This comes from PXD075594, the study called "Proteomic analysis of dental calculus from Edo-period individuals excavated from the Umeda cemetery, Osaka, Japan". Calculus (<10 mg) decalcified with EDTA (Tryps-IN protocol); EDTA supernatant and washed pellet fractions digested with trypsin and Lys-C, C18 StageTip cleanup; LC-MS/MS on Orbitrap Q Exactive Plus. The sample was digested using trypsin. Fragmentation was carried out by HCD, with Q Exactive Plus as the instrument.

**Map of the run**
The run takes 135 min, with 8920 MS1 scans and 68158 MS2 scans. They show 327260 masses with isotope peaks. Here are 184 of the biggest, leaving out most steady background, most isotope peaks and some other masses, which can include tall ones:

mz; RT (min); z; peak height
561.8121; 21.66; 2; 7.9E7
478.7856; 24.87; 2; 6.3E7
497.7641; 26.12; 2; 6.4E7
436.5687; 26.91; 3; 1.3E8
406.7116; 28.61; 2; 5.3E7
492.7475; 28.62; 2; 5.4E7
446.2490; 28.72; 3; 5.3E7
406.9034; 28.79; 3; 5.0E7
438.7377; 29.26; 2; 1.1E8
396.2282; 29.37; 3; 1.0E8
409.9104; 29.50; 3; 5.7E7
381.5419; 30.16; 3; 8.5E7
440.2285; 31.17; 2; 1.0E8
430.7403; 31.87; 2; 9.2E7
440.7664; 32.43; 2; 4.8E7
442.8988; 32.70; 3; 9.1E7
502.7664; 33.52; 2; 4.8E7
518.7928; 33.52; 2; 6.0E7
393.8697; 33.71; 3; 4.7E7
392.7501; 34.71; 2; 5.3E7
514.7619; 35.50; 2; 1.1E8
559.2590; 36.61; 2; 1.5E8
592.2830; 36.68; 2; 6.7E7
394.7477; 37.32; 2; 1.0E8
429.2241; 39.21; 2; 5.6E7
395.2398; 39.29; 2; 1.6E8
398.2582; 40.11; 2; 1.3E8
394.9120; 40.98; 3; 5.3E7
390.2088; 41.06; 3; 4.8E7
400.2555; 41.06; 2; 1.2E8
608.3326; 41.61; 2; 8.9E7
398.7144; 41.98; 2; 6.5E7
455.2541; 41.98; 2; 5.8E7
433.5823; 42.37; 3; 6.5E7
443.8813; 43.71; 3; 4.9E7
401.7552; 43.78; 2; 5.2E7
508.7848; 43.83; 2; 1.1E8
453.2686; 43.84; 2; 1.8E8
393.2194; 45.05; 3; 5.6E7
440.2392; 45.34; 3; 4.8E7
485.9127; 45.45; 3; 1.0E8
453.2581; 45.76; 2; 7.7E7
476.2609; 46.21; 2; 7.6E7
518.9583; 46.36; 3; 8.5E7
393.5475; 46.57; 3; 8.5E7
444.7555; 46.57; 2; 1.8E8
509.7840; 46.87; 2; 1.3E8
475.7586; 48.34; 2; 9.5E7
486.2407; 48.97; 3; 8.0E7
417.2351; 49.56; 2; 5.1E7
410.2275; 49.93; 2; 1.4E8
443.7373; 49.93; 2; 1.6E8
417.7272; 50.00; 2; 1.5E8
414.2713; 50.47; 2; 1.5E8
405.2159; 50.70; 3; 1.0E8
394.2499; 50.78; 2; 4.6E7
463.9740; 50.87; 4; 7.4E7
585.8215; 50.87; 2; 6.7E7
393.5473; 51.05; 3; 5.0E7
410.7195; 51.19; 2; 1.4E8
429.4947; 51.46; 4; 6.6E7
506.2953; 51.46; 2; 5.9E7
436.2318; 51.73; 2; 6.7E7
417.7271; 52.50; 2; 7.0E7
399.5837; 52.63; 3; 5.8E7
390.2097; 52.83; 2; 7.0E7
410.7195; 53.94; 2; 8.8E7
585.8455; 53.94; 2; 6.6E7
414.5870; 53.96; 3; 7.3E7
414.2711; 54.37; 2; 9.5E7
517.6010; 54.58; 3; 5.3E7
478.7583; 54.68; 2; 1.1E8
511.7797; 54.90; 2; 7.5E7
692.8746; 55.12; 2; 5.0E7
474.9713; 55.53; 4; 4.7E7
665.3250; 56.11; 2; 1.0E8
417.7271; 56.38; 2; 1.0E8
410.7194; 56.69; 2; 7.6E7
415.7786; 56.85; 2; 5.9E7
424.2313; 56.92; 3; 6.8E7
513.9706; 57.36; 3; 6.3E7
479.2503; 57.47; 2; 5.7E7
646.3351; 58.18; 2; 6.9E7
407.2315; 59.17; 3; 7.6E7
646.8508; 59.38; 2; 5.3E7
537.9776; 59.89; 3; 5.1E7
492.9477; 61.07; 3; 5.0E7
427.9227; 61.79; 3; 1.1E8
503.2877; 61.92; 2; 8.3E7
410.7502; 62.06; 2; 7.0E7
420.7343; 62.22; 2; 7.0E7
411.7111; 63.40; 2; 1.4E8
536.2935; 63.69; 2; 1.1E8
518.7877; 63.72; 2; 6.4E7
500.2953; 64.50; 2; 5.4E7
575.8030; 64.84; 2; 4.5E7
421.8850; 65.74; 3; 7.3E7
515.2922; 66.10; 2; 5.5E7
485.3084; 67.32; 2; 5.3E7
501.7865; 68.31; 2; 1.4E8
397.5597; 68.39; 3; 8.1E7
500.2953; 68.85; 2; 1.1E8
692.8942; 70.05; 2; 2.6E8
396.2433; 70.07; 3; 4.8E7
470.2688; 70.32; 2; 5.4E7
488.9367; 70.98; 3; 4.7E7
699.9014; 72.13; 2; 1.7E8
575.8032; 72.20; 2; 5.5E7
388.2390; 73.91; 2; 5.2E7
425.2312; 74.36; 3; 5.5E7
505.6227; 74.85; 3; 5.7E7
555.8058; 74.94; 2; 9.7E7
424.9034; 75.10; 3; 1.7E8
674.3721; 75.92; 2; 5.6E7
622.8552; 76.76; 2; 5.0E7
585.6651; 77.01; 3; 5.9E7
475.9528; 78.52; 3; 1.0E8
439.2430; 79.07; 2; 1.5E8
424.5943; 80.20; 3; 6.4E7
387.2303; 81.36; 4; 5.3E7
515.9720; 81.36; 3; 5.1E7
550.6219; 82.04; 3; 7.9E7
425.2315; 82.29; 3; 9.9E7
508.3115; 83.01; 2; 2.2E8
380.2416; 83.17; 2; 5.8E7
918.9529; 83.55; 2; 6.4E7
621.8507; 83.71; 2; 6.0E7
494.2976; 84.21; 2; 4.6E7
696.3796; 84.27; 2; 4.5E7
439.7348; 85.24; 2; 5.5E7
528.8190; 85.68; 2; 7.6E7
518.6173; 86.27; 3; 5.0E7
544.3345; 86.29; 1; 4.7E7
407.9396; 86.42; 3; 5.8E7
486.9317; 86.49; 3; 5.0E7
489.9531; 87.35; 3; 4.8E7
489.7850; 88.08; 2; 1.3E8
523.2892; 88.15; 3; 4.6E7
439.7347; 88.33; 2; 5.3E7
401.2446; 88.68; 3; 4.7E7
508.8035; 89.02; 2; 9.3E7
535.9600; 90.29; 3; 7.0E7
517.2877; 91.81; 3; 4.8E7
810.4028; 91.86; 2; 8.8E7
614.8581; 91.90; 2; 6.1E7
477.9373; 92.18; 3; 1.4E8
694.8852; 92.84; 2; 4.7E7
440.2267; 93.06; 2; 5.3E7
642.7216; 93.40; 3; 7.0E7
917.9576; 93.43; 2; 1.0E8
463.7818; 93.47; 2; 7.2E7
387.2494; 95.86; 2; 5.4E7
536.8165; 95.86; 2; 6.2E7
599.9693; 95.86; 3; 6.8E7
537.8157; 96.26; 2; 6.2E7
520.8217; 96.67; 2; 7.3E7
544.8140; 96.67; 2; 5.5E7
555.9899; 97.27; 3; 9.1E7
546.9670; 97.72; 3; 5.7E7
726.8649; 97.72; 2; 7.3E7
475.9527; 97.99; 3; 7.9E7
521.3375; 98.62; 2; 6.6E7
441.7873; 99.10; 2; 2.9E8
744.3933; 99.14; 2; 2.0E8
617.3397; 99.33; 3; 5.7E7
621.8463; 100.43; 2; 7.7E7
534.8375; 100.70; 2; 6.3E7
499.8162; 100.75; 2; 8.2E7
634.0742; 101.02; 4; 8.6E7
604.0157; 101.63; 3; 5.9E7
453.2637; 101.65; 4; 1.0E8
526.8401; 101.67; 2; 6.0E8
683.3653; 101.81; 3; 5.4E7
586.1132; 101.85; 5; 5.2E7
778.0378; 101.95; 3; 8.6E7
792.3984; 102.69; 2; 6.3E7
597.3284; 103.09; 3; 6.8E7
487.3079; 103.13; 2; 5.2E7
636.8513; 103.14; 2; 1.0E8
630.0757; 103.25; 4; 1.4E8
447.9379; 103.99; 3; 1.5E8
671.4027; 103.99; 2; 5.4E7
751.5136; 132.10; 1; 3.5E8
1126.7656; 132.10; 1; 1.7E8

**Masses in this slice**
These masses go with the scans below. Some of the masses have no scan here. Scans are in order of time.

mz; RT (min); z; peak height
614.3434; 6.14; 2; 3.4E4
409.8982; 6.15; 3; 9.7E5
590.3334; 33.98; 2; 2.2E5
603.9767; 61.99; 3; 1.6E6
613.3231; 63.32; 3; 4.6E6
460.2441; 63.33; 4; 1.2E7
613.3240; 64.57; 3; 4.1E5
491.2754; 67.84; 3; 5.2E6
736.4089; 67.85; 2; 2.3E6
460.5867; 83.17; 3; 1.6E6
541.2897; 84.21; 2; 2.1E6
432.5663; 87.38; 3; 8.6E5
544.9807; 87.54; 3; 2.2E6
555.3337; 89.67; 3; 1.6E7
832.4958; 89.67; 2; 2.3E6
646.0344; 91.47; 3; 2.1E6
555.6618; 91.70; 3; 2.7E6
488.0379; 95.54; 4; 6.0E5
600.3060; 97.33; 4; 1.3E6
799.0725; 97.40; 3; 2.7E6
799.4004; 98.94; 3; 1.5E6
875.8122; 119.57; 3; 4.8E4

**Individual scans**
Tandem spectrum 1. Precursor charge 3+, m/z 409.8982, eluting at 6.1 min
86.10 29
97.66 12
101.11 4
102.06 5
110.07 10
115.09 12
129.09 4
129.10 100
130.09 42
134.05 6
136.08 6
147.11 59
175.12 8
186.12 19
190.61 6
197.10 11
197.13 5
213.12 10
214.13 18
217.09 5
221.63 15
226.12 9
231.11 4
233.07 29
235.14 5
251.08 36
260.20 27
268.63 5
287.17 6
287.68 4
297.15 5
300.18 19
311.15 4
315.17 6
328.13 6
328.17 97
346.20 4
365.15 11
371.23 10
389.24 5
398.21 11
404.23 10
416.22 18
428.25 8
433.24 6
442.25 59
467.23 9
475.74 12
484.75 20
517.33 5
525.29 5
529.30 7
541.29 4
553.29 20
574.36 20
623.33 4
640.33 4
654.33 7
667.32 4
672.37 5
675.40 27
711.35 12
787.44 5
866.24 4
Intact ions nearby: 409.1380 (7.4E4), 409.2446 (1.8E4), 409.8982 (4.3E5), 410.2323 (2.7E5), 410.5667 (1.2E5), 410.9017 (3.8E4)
Labelled peaks: y1 = 147.11, y2 = 260.20, y3 = 389.24, y4 = 517.33, y5 = 574.36, y5^2+ = 287.68, y6 = 675.40, b2 = 214.13, b3 = 328.17, b4^2+ = 213.12, b5 = 553.29, b6 = 654.33, b7 = 711.35, b9^2+ = 484.75, b10^2+ = 541.29, y1-H2O = 129.10, y1-NH3 = 130.09, y3-H2O = 371.23, y8-NH3^2+ = 442.25, b2-NH3 = 197.10, b3-NH3 = 311.15, b5-NH3^2+ = 268.63, b9-H2O^2+ = 475.74, a3 = 300.18, a5 = 525.29, prec-NH3^3+ = 404.23, int GK = 186.12, int PQ = 226.12, int TGK = 287.17, int GKE-H2O = 297.15, int GKE = 315.17, int TGKE = 416.22, int GKEI = 428.25, imm L/I = 86.10, imm K = 101.11, imm E = 102.06
Top hit: GRNPQTGKEIK [0.99]

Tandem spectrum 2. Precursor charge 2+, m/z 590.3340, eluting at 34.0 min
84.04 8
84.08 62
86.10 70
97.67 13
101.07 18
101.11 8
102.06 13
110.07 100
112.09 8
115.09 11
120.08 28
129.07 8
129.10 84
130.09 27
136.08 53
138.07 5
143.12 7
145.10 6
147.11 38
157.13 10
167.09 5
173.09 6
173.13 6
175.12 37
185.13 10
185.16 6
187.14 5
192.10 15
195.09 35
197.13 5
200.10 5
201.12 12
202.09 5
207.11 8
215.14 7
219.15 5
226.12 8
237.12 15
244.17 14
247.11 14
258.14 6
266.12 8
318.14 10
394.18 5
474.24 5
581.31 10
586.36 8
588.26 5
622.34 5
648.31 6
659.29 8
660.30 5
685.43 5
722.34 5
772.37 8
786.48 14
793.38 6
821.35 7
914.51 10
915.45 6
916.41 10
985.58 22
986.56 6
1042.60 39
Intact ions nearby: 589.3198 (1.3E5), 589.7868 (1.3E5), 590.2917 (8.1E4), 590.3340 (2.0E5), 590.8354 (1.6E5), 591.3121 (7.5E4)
Labelled peaks: y1 = 175.12, y5 = 586.36, y6 = 685.43, y7 = 786.48, y9 = 985.58, y10 = 1042.60, b2 = 195.09, b3 = 266.12, b4 = 394.18, b8 = 793.38, a2 = 167.09, imm Q-NH3 = 84.04, imm L/I = 86.10, imm Q = 101.07, imm H = 110.07, imm R-NH3 = 112.09
Top hit: HGAQTVQAIVR [0.99]

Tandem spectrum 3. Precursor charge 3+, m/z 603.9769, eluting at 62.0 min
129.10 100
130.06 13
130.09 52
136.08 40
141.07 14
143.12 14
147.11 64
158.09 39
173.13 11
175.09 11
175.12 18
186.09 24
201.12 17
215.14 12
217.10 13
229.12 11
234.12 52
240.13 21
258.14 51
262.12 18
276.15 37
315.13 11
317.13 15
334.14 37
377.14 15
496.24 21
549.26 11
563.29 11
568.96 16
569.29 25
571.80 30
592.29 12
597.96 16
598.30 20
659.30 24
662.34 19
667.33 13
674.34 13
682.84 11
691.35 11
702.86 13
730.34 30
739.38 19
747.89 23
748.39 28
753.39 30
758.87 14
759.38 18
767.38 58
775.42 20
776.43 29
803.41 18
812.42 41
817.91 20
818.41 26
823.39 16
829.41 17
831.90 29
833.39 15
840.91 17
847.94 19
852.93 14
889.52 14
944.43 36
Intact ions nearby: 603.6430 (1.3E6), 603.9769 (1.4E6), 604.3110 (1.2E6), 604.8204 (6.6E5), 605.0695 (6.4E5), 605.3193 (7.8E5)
Labelled peaks: y1 = 147.11, y2 = 276.15, y5 = 667.33, y11^2+ = 691.35, y12^2+ = 747.89, y13^2+ = 812.42, y14^2+ = 847.94, b2 = 186.09, b3 = 315.13, b10^2+ = 571.80, b12^2+ = 702.86, b13^2+ = 767.38, b14^2+ = 831.90, y1-H2O = 129.10, y1-NH3 = 130.09, y2-H2O = 258.14, y11-NH3^2+ = 682.84, y13-H2O^2+ = 803.41, b10-NH3^2+ = 563.29, b13-NH3^2+ = 758.87, b14-NH3^2+ = 823.39, a2 = 158.09, prec-NH3^3+ = 597.96, int IS-CO = 173.13, int IS = 201.12, int VE = 229.12, imm Y = 136.08, prec-NH3^3+ 13C = 598.30, b13-NH3^2+ 13C = 759.38
Top hit: NAEISSRLRDYVEEK via the M+1 peak [0.99]

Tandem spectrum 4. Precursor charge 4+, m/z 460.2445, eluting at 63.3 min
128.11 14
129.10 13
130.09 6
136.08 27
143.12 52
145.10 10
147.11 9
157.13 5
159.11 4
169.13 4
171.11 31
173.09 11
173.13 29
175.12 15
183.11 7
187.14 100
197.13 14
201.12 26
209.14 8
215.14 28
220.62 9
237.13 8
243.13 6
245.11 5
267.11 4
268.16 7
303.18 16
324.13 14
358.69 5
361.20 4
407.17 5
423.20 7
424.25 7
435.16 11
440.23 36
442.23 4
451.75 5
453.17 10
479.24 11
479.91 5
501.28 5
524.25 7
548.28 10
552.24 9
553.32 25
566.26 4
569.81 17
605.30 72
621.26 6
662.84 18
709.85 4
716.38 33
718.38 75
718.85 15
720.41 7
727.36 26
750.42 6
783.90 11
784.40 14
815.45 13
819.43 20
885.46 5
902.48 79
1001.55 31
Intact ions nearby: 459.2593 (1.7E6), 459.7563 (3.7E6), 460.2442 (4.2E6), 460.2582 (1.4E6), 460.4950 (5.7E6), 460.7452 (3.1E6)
Labelled peaks: -
Top hit: unknown

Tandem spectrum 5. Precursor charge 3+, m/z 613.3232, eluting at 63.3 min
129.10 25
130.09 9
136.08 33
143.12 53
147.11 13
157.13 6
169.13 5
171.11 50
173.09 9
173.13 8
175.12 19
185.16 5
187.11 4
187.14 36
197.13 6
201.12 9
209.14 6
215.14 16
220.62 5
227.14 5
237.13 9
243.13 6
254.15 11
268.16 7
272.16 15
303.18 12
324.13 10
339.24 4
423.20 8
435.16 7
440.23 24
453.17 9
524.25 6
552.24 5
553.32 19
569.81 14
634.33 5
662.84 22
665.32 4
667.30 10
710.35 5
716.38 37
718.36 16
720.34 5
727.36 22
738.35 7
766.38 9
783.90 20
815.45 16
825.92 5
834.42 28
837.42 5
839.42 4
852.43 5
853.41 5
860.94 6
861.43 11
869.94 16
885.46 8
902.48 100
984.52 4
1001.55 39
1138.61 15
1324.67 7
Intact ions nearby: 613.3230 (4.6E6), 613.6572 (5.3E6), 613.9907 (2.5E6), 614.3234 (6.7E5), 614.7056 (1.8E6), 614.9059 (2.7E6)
Labelled peaks: -
Top hit: no reliable match

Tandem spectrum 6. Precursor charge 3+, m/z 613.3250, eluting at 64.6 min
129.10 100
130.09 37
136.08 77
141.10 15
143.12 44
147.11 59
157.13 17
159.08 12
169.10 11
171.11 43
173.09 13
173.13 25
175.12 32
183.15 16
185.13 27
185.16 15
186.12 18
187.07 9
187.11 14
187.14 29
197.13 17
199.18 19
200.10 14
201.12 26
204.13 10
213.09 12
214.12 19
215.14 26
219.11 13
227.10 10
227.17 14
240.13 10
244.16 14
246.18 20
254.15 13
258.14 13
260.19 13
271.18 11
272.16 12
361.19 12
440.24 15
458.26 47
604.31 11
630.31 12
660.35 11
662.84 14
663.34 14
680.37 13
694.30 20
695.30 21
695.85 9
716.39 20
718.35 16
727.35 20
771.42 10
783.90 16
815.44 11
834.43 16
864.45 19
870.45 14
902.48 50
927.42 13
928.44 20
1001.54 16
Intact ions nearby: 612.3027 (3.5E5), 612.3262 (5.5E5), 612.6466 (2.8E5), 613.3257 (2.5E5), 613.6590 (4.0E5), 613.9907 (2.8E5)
Labelled peaks: -
Top hit: unknown

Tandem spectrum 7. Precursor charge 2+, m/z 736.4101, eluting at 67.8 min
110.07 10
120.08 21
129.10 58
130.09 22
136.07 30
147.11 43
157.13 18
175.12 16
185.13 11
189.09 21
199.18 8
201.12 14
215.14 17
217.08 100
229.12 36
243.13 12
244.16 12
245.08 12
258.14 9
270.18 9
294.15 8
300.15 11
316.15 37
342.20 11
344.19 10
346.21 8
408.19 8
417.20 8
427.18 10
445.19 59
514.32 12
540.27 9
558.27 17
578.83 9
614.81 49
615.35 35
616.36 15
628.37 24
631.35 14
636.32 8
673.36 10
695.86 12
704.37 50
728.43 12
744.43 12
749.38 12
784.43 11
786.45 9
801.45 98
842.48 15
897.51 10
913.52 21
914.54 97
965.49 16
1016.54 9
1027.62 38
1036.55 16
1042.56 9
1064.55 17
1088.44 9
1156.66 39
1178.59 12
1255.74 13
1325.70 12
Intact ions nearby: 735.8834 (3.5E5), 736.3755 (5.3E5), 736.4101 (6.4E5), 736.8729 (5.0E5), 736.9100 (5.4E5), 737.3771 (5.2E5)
Labelled peaks: y1 = 147.11, y3 = 346.21, y5 = 631.35, y6 = 744.43, y7 = 801.45, y8 = 914.54, y9 = 1027.62, y9^2+ = 514.32, y10 = 1156.66, y10^2+ = 578.83, y11 = 1255.74, y11^2+ = 628.37, b2 = 217.08, b3 = 316.15, b4 = 445.19, b5 = 558.27, b12 = 1325.70, y1-H2O = 129.10, y1-NH3 = 130.09, y2-NH3 = 258.14, y7-NH3 = 784.43, y8-NH3 = 897.51, b4-H2O = 427.18, a2 = 189.09, a4 = 417.20, int EV-CO = 201.12, int EI-CO = 215.14, int EV = 229.12, int EI = 243.13, int VEI = 342.20
Top hit: SEVEILGIREAQK [0.99]

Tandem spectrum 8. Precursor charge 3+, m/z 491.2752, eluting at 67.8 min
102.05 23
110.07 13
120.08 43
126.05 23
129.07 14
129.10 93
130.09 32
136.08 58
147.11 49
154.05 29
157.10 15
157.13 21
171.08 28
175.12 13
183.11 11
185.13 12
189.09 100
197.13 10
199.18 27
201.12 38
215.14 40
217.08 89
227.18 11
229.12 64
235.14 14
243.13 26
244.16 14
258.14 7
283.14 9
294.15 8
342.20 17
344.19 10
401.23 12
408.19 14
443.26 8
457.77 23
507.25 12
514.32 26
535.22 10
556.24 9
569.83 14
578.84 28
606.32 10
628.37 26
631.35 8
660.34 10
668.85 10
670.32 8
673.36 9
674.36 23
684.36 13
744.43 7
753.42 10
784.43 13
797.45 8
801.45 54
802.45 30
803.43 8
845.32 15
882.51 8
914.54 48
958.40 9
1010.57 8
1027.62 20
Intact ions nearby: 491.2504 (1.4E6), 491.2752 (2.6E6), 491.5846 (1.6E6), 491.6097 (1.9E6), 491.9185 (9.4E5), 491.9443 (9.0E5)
The same neutral mass as scan 7, in a different charge state and at about the same time. The peaks in common include that scan's y5, y6, y7, y8, y9, y9^2+, y10^2+ and y11^2+.
Labelled peaks: y1 = 147.11, y5 = 631.35, y6 = 744.43, y7 = 801.45, y7^2+ = 401.23, y8 = 914.54, y8^2+ = 457.77, y9 = 1027.62, y9^2+ = 514.32, y10^2+ = 578.84, y11^2+ = 628.37, b2 = 217.08, y1-H2O = 129.10, y1-NH3 = 130.09, y2-NH3 = 258.14, y7-NH3 = 784.43, y10-H2O^2+ = 569.83, a2 = 189.09, int VEI = 342.20, imm E = 102.05
Top hit: SEVEILGIREAQK [0.99]

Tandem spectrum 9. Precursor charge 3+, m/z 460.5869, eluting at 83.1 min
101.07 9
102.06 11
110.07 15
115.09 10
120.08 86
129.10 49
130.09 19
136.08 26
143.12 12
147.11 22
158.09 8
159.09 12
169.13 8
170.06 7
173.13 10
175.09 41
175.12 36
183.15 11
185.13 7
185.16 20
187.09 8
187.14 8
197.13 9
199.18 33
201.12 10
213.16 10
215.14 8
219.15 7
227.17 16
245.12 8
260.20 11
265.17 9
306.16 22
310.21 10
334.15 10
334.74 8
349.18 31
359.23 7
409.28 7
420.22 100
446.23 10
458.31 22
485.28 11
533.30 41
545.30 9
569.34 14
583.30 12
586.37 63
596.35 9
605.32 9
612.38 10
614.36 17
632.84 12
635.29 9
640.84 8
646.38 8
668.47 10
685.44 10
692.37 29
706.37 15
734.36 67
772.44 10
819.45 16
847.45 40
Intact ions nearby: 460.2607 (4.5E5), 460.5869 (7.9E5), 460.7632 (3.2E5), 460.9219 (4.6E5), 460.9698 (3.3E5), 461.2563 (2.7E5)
Labelled peaks: y1 = 175.12, y3 = 349.18, y4 = 420.22, y5 = 533.30, y6 = 646.38, y11^2+ = 640.84, b5 = 605.32, b6 = 734.36, b7 = 847.45, y1-NH3 = 158.09, y2-NH3 = 245.12, a2 = 219.15, a6 = 706.37, a7 = 819.45, imm E = 102.06, imm F = 120.08
Top hit: VFRAMELIASSR [0.99]

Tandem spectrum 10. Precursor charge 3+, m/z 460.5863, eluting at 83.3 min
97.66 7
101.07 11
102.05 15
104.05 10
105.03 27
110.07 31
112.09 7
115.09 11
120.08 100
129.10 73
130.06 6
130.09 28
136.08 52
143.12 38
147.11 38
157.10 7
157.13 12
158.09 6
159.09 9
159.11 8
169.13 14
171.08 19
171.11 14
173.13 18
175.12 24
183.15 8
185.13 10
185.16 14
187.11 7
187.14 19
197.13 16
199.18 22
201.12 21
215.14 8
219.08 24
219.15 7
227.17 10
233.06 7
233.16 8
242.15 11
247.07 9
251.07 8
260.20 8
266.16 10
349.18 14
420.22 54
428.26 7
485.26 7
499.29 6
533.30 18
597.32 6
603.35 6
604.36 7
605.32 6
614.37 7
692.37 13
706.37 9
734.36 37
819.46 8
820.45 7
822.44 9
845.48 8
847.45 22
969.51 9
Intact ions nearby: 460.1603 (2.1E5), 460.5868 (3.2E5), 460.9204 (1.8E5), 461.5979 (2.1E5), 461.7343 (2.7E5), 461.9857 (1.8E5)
The same precursor as scan 9 and at about the same time. Shared peaks include scan 9's b5, b6, b7, y1, y3, y4 and y5.
Labelled peaks: y1 = 175.12, y3 = 349.18, y4 = 420.22, y5 = 533.30, b5 = 605.32, b6 = 734.36, b7 = 847.45, y1-NH3 = 158.09, a2 = 219.15, a6 = 706.37, imm E = 102.05, imm M = 104.05, imm R-NH3 = 112.09, imm F = 120.08
Top hit: VFRAMELIASSR [0.99]

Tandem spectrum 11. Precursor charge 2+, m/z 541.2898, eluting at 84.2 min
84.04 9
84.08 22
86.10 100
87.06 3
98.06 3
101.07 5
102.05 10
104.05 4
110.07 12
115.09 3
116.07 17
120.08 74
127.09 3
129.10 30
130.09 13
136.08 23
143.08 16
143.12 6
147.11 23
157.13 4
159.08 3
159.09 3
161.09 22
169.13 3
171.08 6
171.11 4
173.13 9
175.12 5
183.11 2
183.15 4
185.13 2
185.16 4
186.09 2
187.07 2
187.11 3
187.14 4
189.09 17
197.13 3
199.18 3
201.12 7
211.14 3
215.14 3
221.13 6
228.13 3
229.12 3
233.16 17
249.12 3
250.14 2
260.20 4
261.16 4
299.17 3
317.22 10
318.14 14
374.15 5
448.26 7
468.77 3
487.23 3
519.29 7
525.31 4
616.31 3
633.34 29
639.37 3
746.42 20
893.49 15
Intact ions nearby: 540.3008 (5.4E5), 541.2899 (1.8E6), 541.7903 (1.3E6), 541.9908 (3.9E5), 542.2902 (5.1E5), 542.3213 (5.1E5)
Labelled peaks: y1 = 147.11, y2 = 260.20, y3 = 317.22, y4 = 448.26, y5 = 519.29, y6 = 633.34, y7 = 746.42, y8 = 893.49, b2 = 189.09, y1-H2O = 129.10, y1-NH3 = 130.09, b2-H2O = 171.08, b3-H2O = 318.14, b6-H2O = 616.31, a2 = 161.09, int GI-CO = 143.12, int GI = 171.11, int NA = 186.09, int TF-CO = 221.13, int IN = 228.13, int FI-CO = 233.16, int TF = 249.12, int FI = 261.16, int INA = 299.17, int NAMG = 374.15, imm K-NH3 = 84.08, imm L/I = 86.10, imm N = 87.06, imm M = 104.05, imm F = 120.08
Top hit: STFINAMGIK [0.99]

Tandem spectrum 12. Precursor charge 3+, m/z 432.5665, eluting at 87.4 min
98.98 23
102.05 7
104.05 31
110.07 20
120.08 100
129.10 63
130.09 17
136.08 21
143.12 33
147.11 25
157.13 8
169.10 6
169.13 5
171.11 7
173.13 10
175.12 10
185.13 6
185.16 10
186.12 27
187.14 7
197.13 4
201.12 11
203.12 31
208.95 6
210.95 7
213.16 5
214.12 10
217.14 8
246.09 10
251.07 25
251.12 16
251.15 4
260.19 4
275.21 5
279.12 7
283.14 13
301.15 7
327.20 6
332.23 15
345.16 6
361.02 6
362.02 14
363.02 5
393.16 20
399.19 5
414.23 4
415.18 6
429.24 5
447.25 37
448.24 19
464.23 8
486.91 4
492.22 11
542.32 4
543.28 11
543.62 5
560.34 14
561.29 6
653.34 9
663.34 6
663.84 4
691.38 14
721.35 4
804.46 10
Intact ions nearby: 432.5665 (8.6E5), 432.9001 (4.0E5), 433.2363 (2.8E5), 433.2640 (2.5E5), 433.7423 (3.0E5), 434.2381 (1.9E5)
Labelled peaks: y1 = 147.11, y2 = 275.21, y3 = 332.23, y4 = 447.25, y6 = 691.38, y7 = 804.46, b2 = 279.12, b3 = 393.16, b4 = 492.22, y1-H2O = 129.10, y1-NH3 = 130.09, y4-H2O = 429.24, a2 = 251.12, a4 = 464.23, int DGK = 301.15, int NVL = 327.20, int MNV = 345.16, int IDGK = 414.23, imm M = 104.05, imm F = 120.08
Top hit: FMNVLMIDGKK [0.99]

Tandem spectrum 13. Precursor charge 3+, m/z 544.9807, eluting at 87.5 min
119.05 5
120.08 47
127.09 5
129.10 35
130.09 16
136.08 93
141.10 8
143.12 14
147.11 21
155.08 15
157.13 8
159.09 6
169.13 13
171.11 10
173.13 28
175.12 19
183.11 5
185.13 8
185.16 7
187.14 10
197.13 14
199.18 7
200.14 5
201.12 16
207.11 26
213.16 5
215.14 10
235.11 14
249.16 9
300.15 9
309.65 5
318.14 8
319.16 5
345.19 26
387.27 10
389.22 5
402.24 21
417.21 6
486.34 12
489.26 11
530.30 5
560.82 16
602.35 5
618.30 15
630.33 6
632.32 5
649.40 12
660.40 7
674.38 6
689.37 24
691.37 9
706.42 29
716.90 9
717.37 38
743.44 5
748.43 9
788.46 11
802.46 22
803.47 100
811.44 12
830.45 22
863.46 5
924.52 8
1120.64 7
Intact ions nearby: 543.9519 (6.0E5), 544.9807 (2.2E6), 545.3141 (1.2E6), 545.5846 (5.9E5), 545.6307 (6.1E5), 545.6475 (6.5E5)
Labelled peaks: y1 = 175.12, y3 = 387.27, y4 = 486.34, y5 = 649.40, y6 = 706.42, y7 = 803.47, y7^2+ = 402.24, y12^2+ = 716.90, b2 = 201.12, b5 = 618.30, b5^2+ = 309.65, b6 = 717.37, b7 = 830.45, b2-H2O = 183.11, a2 = 173.13, a6 = 689.37, a7 = 802.46, int PG-CO = 127.09, int PG = 155.08, int VL-CO = 185.16, int VL = 213.16, int PGY = 318.14, int PGYV = 417.21, int PGYVL = 530.30, imm Y = 136.08
Top hit: TVTRC[+57.0215]VLPGYVLVR [0.99]

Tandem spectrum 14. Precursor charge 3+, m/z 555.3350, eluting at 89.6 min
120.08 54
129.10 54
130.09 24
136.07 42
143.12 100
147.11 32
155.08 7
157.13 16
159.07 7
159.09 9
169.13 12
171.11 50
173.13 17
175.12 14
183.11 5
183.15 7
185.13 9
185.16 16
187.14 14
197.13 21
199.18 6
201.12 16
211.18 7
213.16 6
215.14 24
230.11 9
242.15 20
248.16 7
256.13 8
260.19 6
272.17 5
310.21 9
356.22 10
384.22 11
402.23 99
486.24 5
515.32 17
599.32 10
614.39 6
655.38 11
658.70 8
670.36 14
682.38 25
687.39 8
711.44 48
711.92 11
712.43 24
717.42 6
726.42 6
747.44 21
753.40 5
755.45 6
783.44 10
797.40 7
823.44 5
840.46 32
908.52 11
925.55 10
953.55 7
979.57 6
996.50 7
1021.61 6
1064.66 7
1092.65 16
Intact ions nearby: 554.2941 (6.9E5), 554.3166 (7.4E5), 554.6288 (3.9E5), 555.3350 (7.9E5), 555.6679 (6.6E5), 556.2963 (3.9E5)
Labelled peaks: y1 = 147.11, y2 = 248.16, y4 = 402.23, y5 = 515.32, y6 = 614.39, y7 = 711.44, y7^2+ = 356.22, y12^2+ = 655.38, y13^2+ = 711.92, y14^2+ = 747.44, b2 = 171.11, b3 = 242.15, b7 = 726.42, b8 = 840.46, b9 = 953.55, y1-H2O = 129.10, y1-NH3 = 130.09, y4-H2O = 384.22, b8-NH3 = 823.44, a2 = 143.12, a9 = 925.55, int PG = 155.08, int LA-CO = 157.13, int GT = 159.07, int PV-CO = 169.13, int LS-CO = 173.13, int LS-H2O = 183.11, int LA = 185.13, int VL-CO = 185.16, int PV = 197.13, int LS = 201.12, int VL = 213.16, int PGT = 256.13, int LPV = 310.21, int SRQN = 486.24
Top hit: GLALSRQNLPVLPGTK [0.99]

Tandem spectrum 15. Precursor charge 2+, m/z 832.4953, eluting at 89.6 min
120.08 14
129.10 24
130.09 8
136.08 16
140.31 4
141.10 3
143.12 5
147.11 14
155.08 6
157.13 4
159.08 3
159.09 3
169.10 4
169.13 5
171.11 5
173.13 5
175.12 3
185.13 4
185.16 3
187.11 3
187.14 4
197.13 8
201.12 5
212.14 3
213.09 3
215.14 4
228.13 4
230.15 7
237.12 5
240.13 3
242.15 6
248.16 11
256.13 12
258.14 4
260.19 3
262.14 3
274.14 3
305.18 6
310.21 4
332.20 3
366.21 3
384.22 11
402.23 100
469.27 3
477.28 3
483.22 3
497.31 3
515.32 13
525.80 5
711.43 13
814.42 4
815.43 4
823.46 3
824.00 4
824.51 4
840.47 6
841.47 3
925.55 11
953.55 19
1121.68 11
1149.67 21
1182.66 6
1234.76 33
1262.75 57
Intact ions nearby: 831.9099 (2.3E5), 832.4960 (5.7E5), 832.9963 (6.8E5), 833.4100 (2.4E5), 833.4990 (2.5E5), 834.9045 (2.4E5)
Same neutral mass as scan 14, in a different charge state and at about the same time. The peaks in common include scan 14's b2, b3, b9, y1, y2, y4, y5 and y7.
Labelled peaks: y1 = 147.11, y2 = 248.16, y3 = 305.18, y4 = 402.23, y5 = 515.32, y7 = 711.43, b2 = 171.11, b3 = 242.15, b9 = 953.55, b9^2+ = 477.28, b10^2+ = 525.80, b11 = 1149.67, b12 = 1262.75, y1-H2O = 129.10, y1-NH3 = 130.09, y2-H2O = 230.15, y4-H2O = 384.22, y5-H2O = 497.31, a2 = 143.12, a9 = 925.55, a12 = 1234.76, int PG = 155.08, int LA-CO = 157.13, int GT = 159.08, int PV-CO = 169.13, int LS-CO = 173.13, int LA = 185.13, int PV = 197.13, int LS = 201.12, int NL = 228.13, int PGT = 256.13, int LPV = 310.21
Top hit: GLALSRQNLPVLPGTK [0.99]

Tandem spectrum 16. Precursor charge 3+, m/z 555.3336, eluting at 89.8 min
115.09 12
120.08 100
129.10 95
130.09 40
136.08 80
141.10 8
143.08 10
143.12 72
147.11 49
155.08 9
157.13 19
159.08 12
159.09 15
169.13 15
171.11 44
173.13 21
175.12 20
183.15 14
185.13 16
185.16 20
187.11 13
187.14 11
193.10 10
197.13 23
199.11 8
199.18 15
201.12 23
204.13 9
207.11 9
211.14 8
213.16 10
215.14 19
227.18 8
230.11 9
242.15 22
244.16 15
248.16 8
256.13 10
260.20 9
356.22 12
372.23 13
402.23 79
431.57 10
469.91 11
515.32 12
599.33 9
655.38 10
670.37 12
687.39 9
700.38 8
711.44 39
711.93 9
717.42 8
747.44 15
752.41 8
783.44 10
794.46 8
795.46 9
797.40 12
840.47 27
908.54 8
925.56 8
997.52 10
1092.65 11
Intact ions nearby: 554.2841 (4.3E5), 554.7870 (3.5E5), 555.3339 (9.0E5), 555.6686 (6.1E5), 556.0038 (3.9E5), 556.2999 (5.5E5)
The same neutral mass as scan 15, in a different charge state and at about the same time. Recurring here: that scan's b2, b3, y1, y2, y4, y5 and y7.
Labelled peaks: y1 = 147.11, y2 = 248.16, y4 = 402.23, y5 = 515.32, y7 = 711.44, y7^2+ = 356.22, y12^2+ = 655.38, y13^2+ = 711.93, y14^2+ = 747.44, b2 = 171.11, b3 = 242.15, b8 = 840.47, y1-H2O = 129.10, y1-NH3 = 130.09, a2 = 143.12, int PGT = 256.13
Top hit: GLALSRQNLPVLPGTK [0.99]

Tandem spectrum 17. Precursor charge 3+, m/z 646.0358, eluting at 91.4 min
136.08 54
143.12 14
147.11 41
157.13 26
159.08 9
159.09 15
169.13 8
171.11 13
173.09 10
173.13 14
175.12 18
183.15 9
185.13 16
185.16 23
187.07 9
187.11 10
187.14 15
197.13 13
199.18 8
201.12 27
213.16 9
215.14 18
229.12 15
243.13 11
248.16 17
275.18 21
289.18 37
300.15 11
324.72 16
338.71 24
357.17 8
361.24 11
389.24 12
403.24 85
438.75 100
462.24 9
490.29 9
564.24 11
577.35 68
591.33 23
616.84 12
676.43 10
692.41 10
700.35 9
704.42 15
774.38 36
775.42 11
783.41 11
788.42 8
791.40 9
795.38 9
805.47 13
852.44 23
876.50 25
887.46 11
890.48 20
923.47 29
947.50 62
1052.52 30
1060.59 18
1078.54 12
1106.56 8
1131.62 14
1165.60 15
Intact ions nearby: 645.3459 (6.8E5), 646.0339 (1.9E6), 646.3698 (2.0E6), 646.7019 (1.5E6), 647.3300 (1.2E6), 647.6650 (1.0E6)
Labelled peaks: y1 = 147.11, y2 = 248.16, y3 = 361.24, y4 = 490.29, y5 = 591.33, y6 = 704.42, y8 = 890.48, y9 = 947.50, y10 = 1060.59, y11 = 1131.62, b2 = 171.11, b5 = 577.35, b5^2+ = 289.18, b6 = 676.43, b6^2+ = 338.71, b7 = 805.47, b7^2+ = 403.24, b8 = 876.50, b8^2+ = 438.75, b12^2+ = 616.84, b15^2+ = 788.42, a2 = 143.12, int AL-CO = 157.13, int GE-CO = 159.08, int AL = 185.13, int GE = 187.07, int IT-CO = 187.14, int IT-H2O = 197.13, int VE-CO = 201.12, int IT = 215.14, int VE = 229.12, int EI = 243.13, int VEA = 300.15, int LGGE = 357.17
Top hit: VARIHVEALGGEITELTK [0.99]

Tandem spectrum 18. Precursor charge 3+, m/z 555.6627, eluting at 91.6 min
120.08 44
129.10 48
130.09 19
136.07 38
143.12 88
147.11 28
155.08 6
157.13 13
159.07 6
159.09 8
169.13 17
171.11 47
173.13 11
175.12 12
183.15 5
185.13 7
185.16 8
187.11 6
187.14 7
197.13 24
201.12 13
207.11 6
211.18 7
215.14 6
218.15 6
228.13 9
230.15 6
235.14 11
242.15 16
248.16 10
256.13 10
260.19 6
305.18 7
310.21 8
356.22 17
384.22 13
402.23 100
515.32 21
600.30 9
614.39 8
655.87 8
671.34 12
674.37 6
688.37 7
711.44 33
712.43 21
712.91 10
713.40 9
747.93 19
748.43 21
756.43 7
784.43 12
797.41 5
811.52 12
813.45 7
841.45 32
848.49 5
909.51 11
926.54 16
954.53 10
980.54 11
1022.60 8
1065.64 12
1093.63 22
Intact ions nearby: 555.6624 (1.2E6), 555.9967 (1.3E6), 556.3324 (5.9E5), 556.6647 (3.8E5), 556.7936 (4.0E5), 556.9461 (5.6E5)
Against scan 14, this peptide measures about 0.98 Da heavier. Recurring here: scan 14's b3, y1, y2, y4, y5, y6, y7 and y7^2+. Shifted by that mass, divided by the ion's charge: scan 14's b8 to 841.45, b9 to 954.53, y12^2+ to 655.87, y14^2+ to 747.93.
Labelled peaks: y1 = 147.11, y2 = 248.16, y3 = 305.18, y4 = 402.23, y5 = 515.32, y6 = 614.39, y7 = 711.44, y7^2+ = 356.22, y12^2+ = 655.87, y14^2+ = 747.93, b2 = 171.11, b3 = 242.15, b8 = 841.45, b9 = 954.53, y1-H2O = 129.10, y1-NH3 = 130.09, y2-H2O = 230.15, y4-H2O = 384.22, a2 = 143.12, a8 = 813.45, a9 = 926.54, int PG = 155.08, int LA-CO = 157.13, int GT = 159.07, int PV-CO = 169.13, int LS-CO = 173.13, int LA = 185.13, int PV = 197.13, int LS = 201.12, int PGT = 256.13, int LPV = 310.21, y14^2+ 13C = 748.43
Top hit: GLALSRQN[+0.9840]LPVLPGTK [0.65] / GLALSRQ[+0.9840]NLPVLPGTK [0.35]
Too few site-determining ions to place the modification firmly.

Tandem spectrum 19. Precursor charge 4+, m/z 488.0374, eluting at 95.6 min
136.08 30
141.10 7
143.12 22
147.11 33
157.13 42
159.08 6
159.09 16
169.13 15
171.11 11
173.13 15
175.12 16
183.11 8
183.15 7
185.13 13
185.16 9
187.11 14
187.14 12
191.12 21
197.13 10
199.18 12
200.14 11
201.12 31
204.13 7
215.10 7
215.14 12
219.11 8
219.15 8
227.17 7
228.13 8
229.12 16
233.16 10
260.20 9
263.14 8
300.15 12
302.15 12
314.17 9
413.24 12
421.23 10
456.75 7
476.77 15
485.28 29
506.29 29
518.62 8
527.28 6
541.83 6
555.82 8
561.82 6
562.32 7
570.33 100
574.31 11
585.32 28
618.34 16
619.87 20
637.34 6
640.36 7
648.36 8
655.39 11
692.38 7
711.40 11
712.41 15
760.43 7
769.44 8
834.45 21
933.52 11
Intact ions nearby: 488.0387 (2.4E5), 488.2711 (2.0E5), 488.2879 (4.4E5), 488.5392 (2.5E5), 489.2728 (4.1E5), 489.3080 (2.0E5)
Labelled peaks: y1 = 147.11, y8^2+ = 485.28, y9^2+ = 541.83, y10^2+ = 570.33, y11^2+ = 619.87, y12^2+ = 655.39, y13^2+ = 712.41, b2 = 185.13, b3 = 300.15, b4 = 413.24, b6 = 640.36, b7 = 711.40, y8-NH3^2+ = 476.77, y10-NH3^2+ = 561.82, y14-NH3^2+ = 760.43, a2 = 157.13, int AVG = 228.13, y10-NH3^2+ 13C = 562.32
Top hit: AIDLLNAVGIPNAERRVK [0.99]

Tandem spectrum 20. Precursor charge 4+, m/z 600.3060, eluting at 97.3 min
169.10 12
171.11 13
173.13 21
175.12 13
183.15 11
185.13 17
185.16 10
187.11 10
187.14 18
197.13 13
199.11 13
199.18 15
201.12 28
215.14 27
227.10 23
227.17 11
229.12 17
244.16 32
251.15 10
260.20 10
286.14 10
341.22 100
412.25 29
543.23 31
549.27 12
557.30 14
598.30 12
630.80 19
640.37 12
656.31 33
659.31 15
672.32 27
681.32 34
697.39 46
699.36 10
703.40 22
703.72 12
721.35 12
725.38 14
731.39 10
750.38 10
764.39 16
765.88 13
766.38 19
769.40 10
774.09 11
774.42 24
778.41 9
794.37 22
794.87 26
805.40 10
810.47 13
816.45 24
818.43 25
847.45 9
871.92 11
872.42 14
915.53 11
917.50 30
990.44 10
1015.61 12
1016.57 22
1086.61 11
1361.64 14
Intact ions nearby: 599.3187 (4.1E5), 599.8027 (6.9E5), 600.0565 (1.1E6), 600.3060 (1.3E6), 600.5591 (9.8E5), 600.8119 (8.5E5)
Labelled peaks: y6 = 703.40, y7 = 818.43, y8 = 917.50, y9 = 1016.57, b5 = 543.23, b6 = 656.31, b7 = 769.40, b20^3+ = 750.38, y2-NH3 = 201.12, y14-NH3^2+ = 805.40, b12-H2O = 1361.64, b12-H2O^2+ = 681.32, int QGLL = 412.25
Top hit: HGYQGLLQGDYFVVDETVRAK via the M+3 peak [0.70] / HGYQGLLQ[+0.9840]GDYFVVDETVRAK via the M+2 peak [0.20]
Deamidation and a 13C precursor both add about 1 Da.

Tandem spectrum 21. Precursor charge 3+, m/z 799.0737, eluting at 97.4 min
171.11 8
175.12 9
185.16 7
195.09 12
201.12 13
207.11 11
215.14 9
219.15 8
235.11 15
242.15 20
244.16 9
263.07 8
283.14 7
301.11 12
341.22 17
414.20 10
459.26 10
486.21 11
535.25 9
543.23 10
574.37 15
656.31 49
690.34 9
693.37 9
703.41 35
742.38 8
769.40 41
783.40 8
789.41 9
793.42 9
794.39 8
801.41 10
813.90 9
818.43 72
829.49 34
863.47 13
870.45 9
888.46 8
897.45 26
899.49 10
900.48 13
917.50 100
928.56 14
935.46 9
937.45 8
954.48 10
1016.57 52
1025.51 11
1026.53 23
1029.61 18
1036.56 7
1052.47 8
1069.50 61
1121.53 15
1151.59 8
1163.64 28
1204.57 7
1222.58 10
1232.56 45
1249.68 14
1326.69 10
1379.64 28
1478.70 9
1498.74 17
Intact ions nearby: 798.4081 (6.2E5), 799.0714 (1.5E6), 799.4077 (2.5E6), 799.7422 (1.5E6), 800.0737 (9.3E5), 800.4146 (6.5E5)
Labelled peaks: y5 = 574.37, y6 = 703.41, y7 = 818.43, y8 = 917.50, y8^2+ = 459.26, y9 = 1016.57, y10 = 1163.64, y11 = 1326.69, y13 = 1498.74, y14^2+ = 813.90, y15^2+ = 870.45, b2 = 195.09, b4 = 486.21, b5 = 543.23, b6 = 656.31, b7 = 769.40, b8 = 897.45, b9 = 954.48, b10 = 1069.50, b10^2+ = 535.25, b11 = 1232.56, b12 = 1379.64, b13 = 1478.70, y2-NH3 = 201.12, y7-NH3 = 801.41, y8-H2O = 899.49, y8-NH3 = 900.48, b9-NH3 = 937.45, b10-NH3 = 1052.47, a11 = 1204.57, int GL = 171.11, int LQ = 242.15, int QGD = 301.11, int LQGD = 414.20
Top hit: HGYQGLLQGDYFVVDETVRAK [0.99]

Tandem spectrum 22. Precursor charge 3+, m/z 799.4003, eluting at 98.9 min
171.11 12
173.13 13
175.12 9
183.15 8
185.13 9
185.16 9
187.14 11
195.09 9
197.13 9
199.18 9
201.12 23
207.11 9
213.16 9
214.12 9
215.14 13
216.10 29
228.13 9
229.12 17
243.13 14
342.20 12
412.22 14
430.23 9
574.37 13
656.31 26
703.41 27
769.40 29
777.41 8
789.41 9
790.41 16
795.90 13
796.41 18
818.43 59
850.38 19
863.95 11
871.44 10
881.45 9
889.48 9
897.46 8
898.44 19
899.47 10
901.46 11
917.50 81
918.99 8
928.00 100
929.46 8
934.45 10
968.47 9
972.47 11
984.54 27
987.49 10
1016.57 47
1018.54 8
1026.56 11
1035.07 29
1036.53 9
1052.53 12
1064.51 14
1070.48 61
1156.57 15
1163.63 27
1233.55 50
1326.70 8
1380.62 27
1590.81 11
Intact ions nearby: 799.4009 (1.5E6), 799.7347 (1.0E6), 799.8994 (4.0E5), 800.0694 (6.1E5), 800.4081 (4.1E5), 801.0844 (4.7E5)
Against scan 21, the neutral mass is about 0.98 Da heavier. Shared peaks include scan 21's b7, y5, y6, y7, y8, y9, y10 and y11. Shifted by that mass: that scan's b8 to 898.44, b10 to 1070.48, b11 to 1233.55, b12 to 1380.62.
Labelled peaks: y5 = 574.37, y6 = 703.41, y7 = 818.43, y8 = 917.50, y9 = 1016.57, y10 = 1163.63, y11 = 1326.70, b2 = 195.09, b6 = 656.31, b7 = 769.40, b8 = 898.44, b10 = 1070.48, b11 = 1233.55, b12 = 1380.62, y2-NH3 = 201.12, int GL = 171.11, int LQ[+0.9840]-CO = 215.14, int LQ[+0.9840] = 243.13
Top hit: HGYQGLLQ[+0.9840]GDYFVVDETVRAK [0.98]

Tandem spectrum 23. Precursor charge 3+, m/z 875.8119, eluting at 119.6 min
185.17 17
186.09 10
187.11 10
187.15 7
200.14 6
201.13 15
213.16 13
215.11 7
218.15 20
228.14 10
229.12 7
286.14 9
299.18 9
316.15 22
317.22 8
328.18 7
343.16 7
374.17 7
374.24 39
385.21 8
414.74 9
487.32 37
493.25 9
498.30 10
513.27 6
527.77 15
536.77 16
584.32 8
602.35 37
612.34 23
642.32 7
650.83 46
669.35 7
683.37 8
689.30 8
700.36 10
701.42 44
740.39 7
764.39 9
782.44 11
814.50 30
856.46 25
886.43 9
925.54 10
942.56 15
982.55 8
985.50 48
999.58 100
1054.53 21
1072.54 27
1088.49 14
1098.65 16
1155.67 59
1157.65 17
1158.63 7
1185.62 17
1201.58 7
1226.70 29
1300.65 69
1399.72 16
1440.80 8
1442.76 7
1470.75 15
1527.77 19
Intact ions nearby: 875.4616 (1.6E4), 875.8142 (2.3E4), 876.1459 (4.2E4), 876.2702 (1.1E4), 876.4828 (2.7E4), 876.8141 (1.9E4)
Labelled peaks: y4 = 374.24, y5 = 487.32, y6 = 602.35, y7 = 701.42, y8 = 814.50, y9 = 942.56, y10 = 999.58, y11 = 1098.65, y12 = 1155.67, y13 = 1226.70, y15 = 1440.80, b4 = 498.30, b5 = 612.34, b7 = 856.46, b8 = 985.50, b8^2+ = 493.25, b9 = 1072.54, b9^2+ = 536.77, b10 = 1185.62, b11 = 1300.65, b11^2+ = 650.83, b12 = 1399.72, b12^2+ = 700.36, b13 = 1470.75, b14 = 1527.77, b14^2+ = 764.39, y9-NH3 = 925.54, y10-NH3 = 982.55, b9-H2O = 1054.53, b9-H2O^2+ = 527.77, b11-NH3^2+ = 642.32, a13 = 1442.76, int IDV = 328.18, int DVAG = 343.16, int PFE = 374.17, int VDIG = 385.21
Top hit: VLERNPFESIDVAGVGQLVDIGVAK [0.99]

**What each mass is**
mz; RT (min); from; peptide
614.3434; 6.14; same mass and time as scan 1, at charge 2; GRNPQTGKEIK
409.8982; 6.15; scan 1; GRNPQTGKEIK
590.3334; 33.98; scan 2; HGAQTVQAIVR
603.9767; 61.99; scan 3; NAEISSRLRDYVEEK via the M+1 peak
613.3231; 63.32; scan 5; unlabelled
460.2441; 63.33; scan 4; unlabelled
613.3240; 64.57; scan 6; unlabelled
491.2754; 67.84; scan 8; SEVEILGIREAQK
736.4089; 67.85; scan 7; SEVEILGIREAQK
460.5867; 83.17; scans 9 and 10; VFRAMELIASSR
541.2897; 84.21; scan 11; STFINAMGIK
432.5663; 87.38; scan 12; FMNVLMIDGKK
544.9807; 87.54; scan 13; TVTRC[+57.0215]VLPGYVLVR
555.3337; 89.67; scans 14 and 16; GLALSRQNLPVLPGTK
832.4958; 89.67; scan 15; GLALSRQNLPVLPGTK
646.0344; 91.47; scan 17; VARIHVEALGGEITELTK
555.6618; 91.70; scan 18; GLALSRQN[+0.9840]LPVLPGTK (site uncertain)
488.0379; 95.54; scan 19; AIDLLNAVGIPNAERRVK
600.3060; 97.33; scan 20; HGYQGLLQGDYFVVDETVRAK via the M+3 peak (uncertain)
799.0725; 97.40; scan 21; HGYQGLLQGDYFVVDETVRAK
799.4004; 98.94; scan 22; HGYQGLLQ[+0.9840]GDYFVVDETVRAK
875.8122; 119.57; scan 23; VLERNPFESIDVAGVGQLVDIGVAK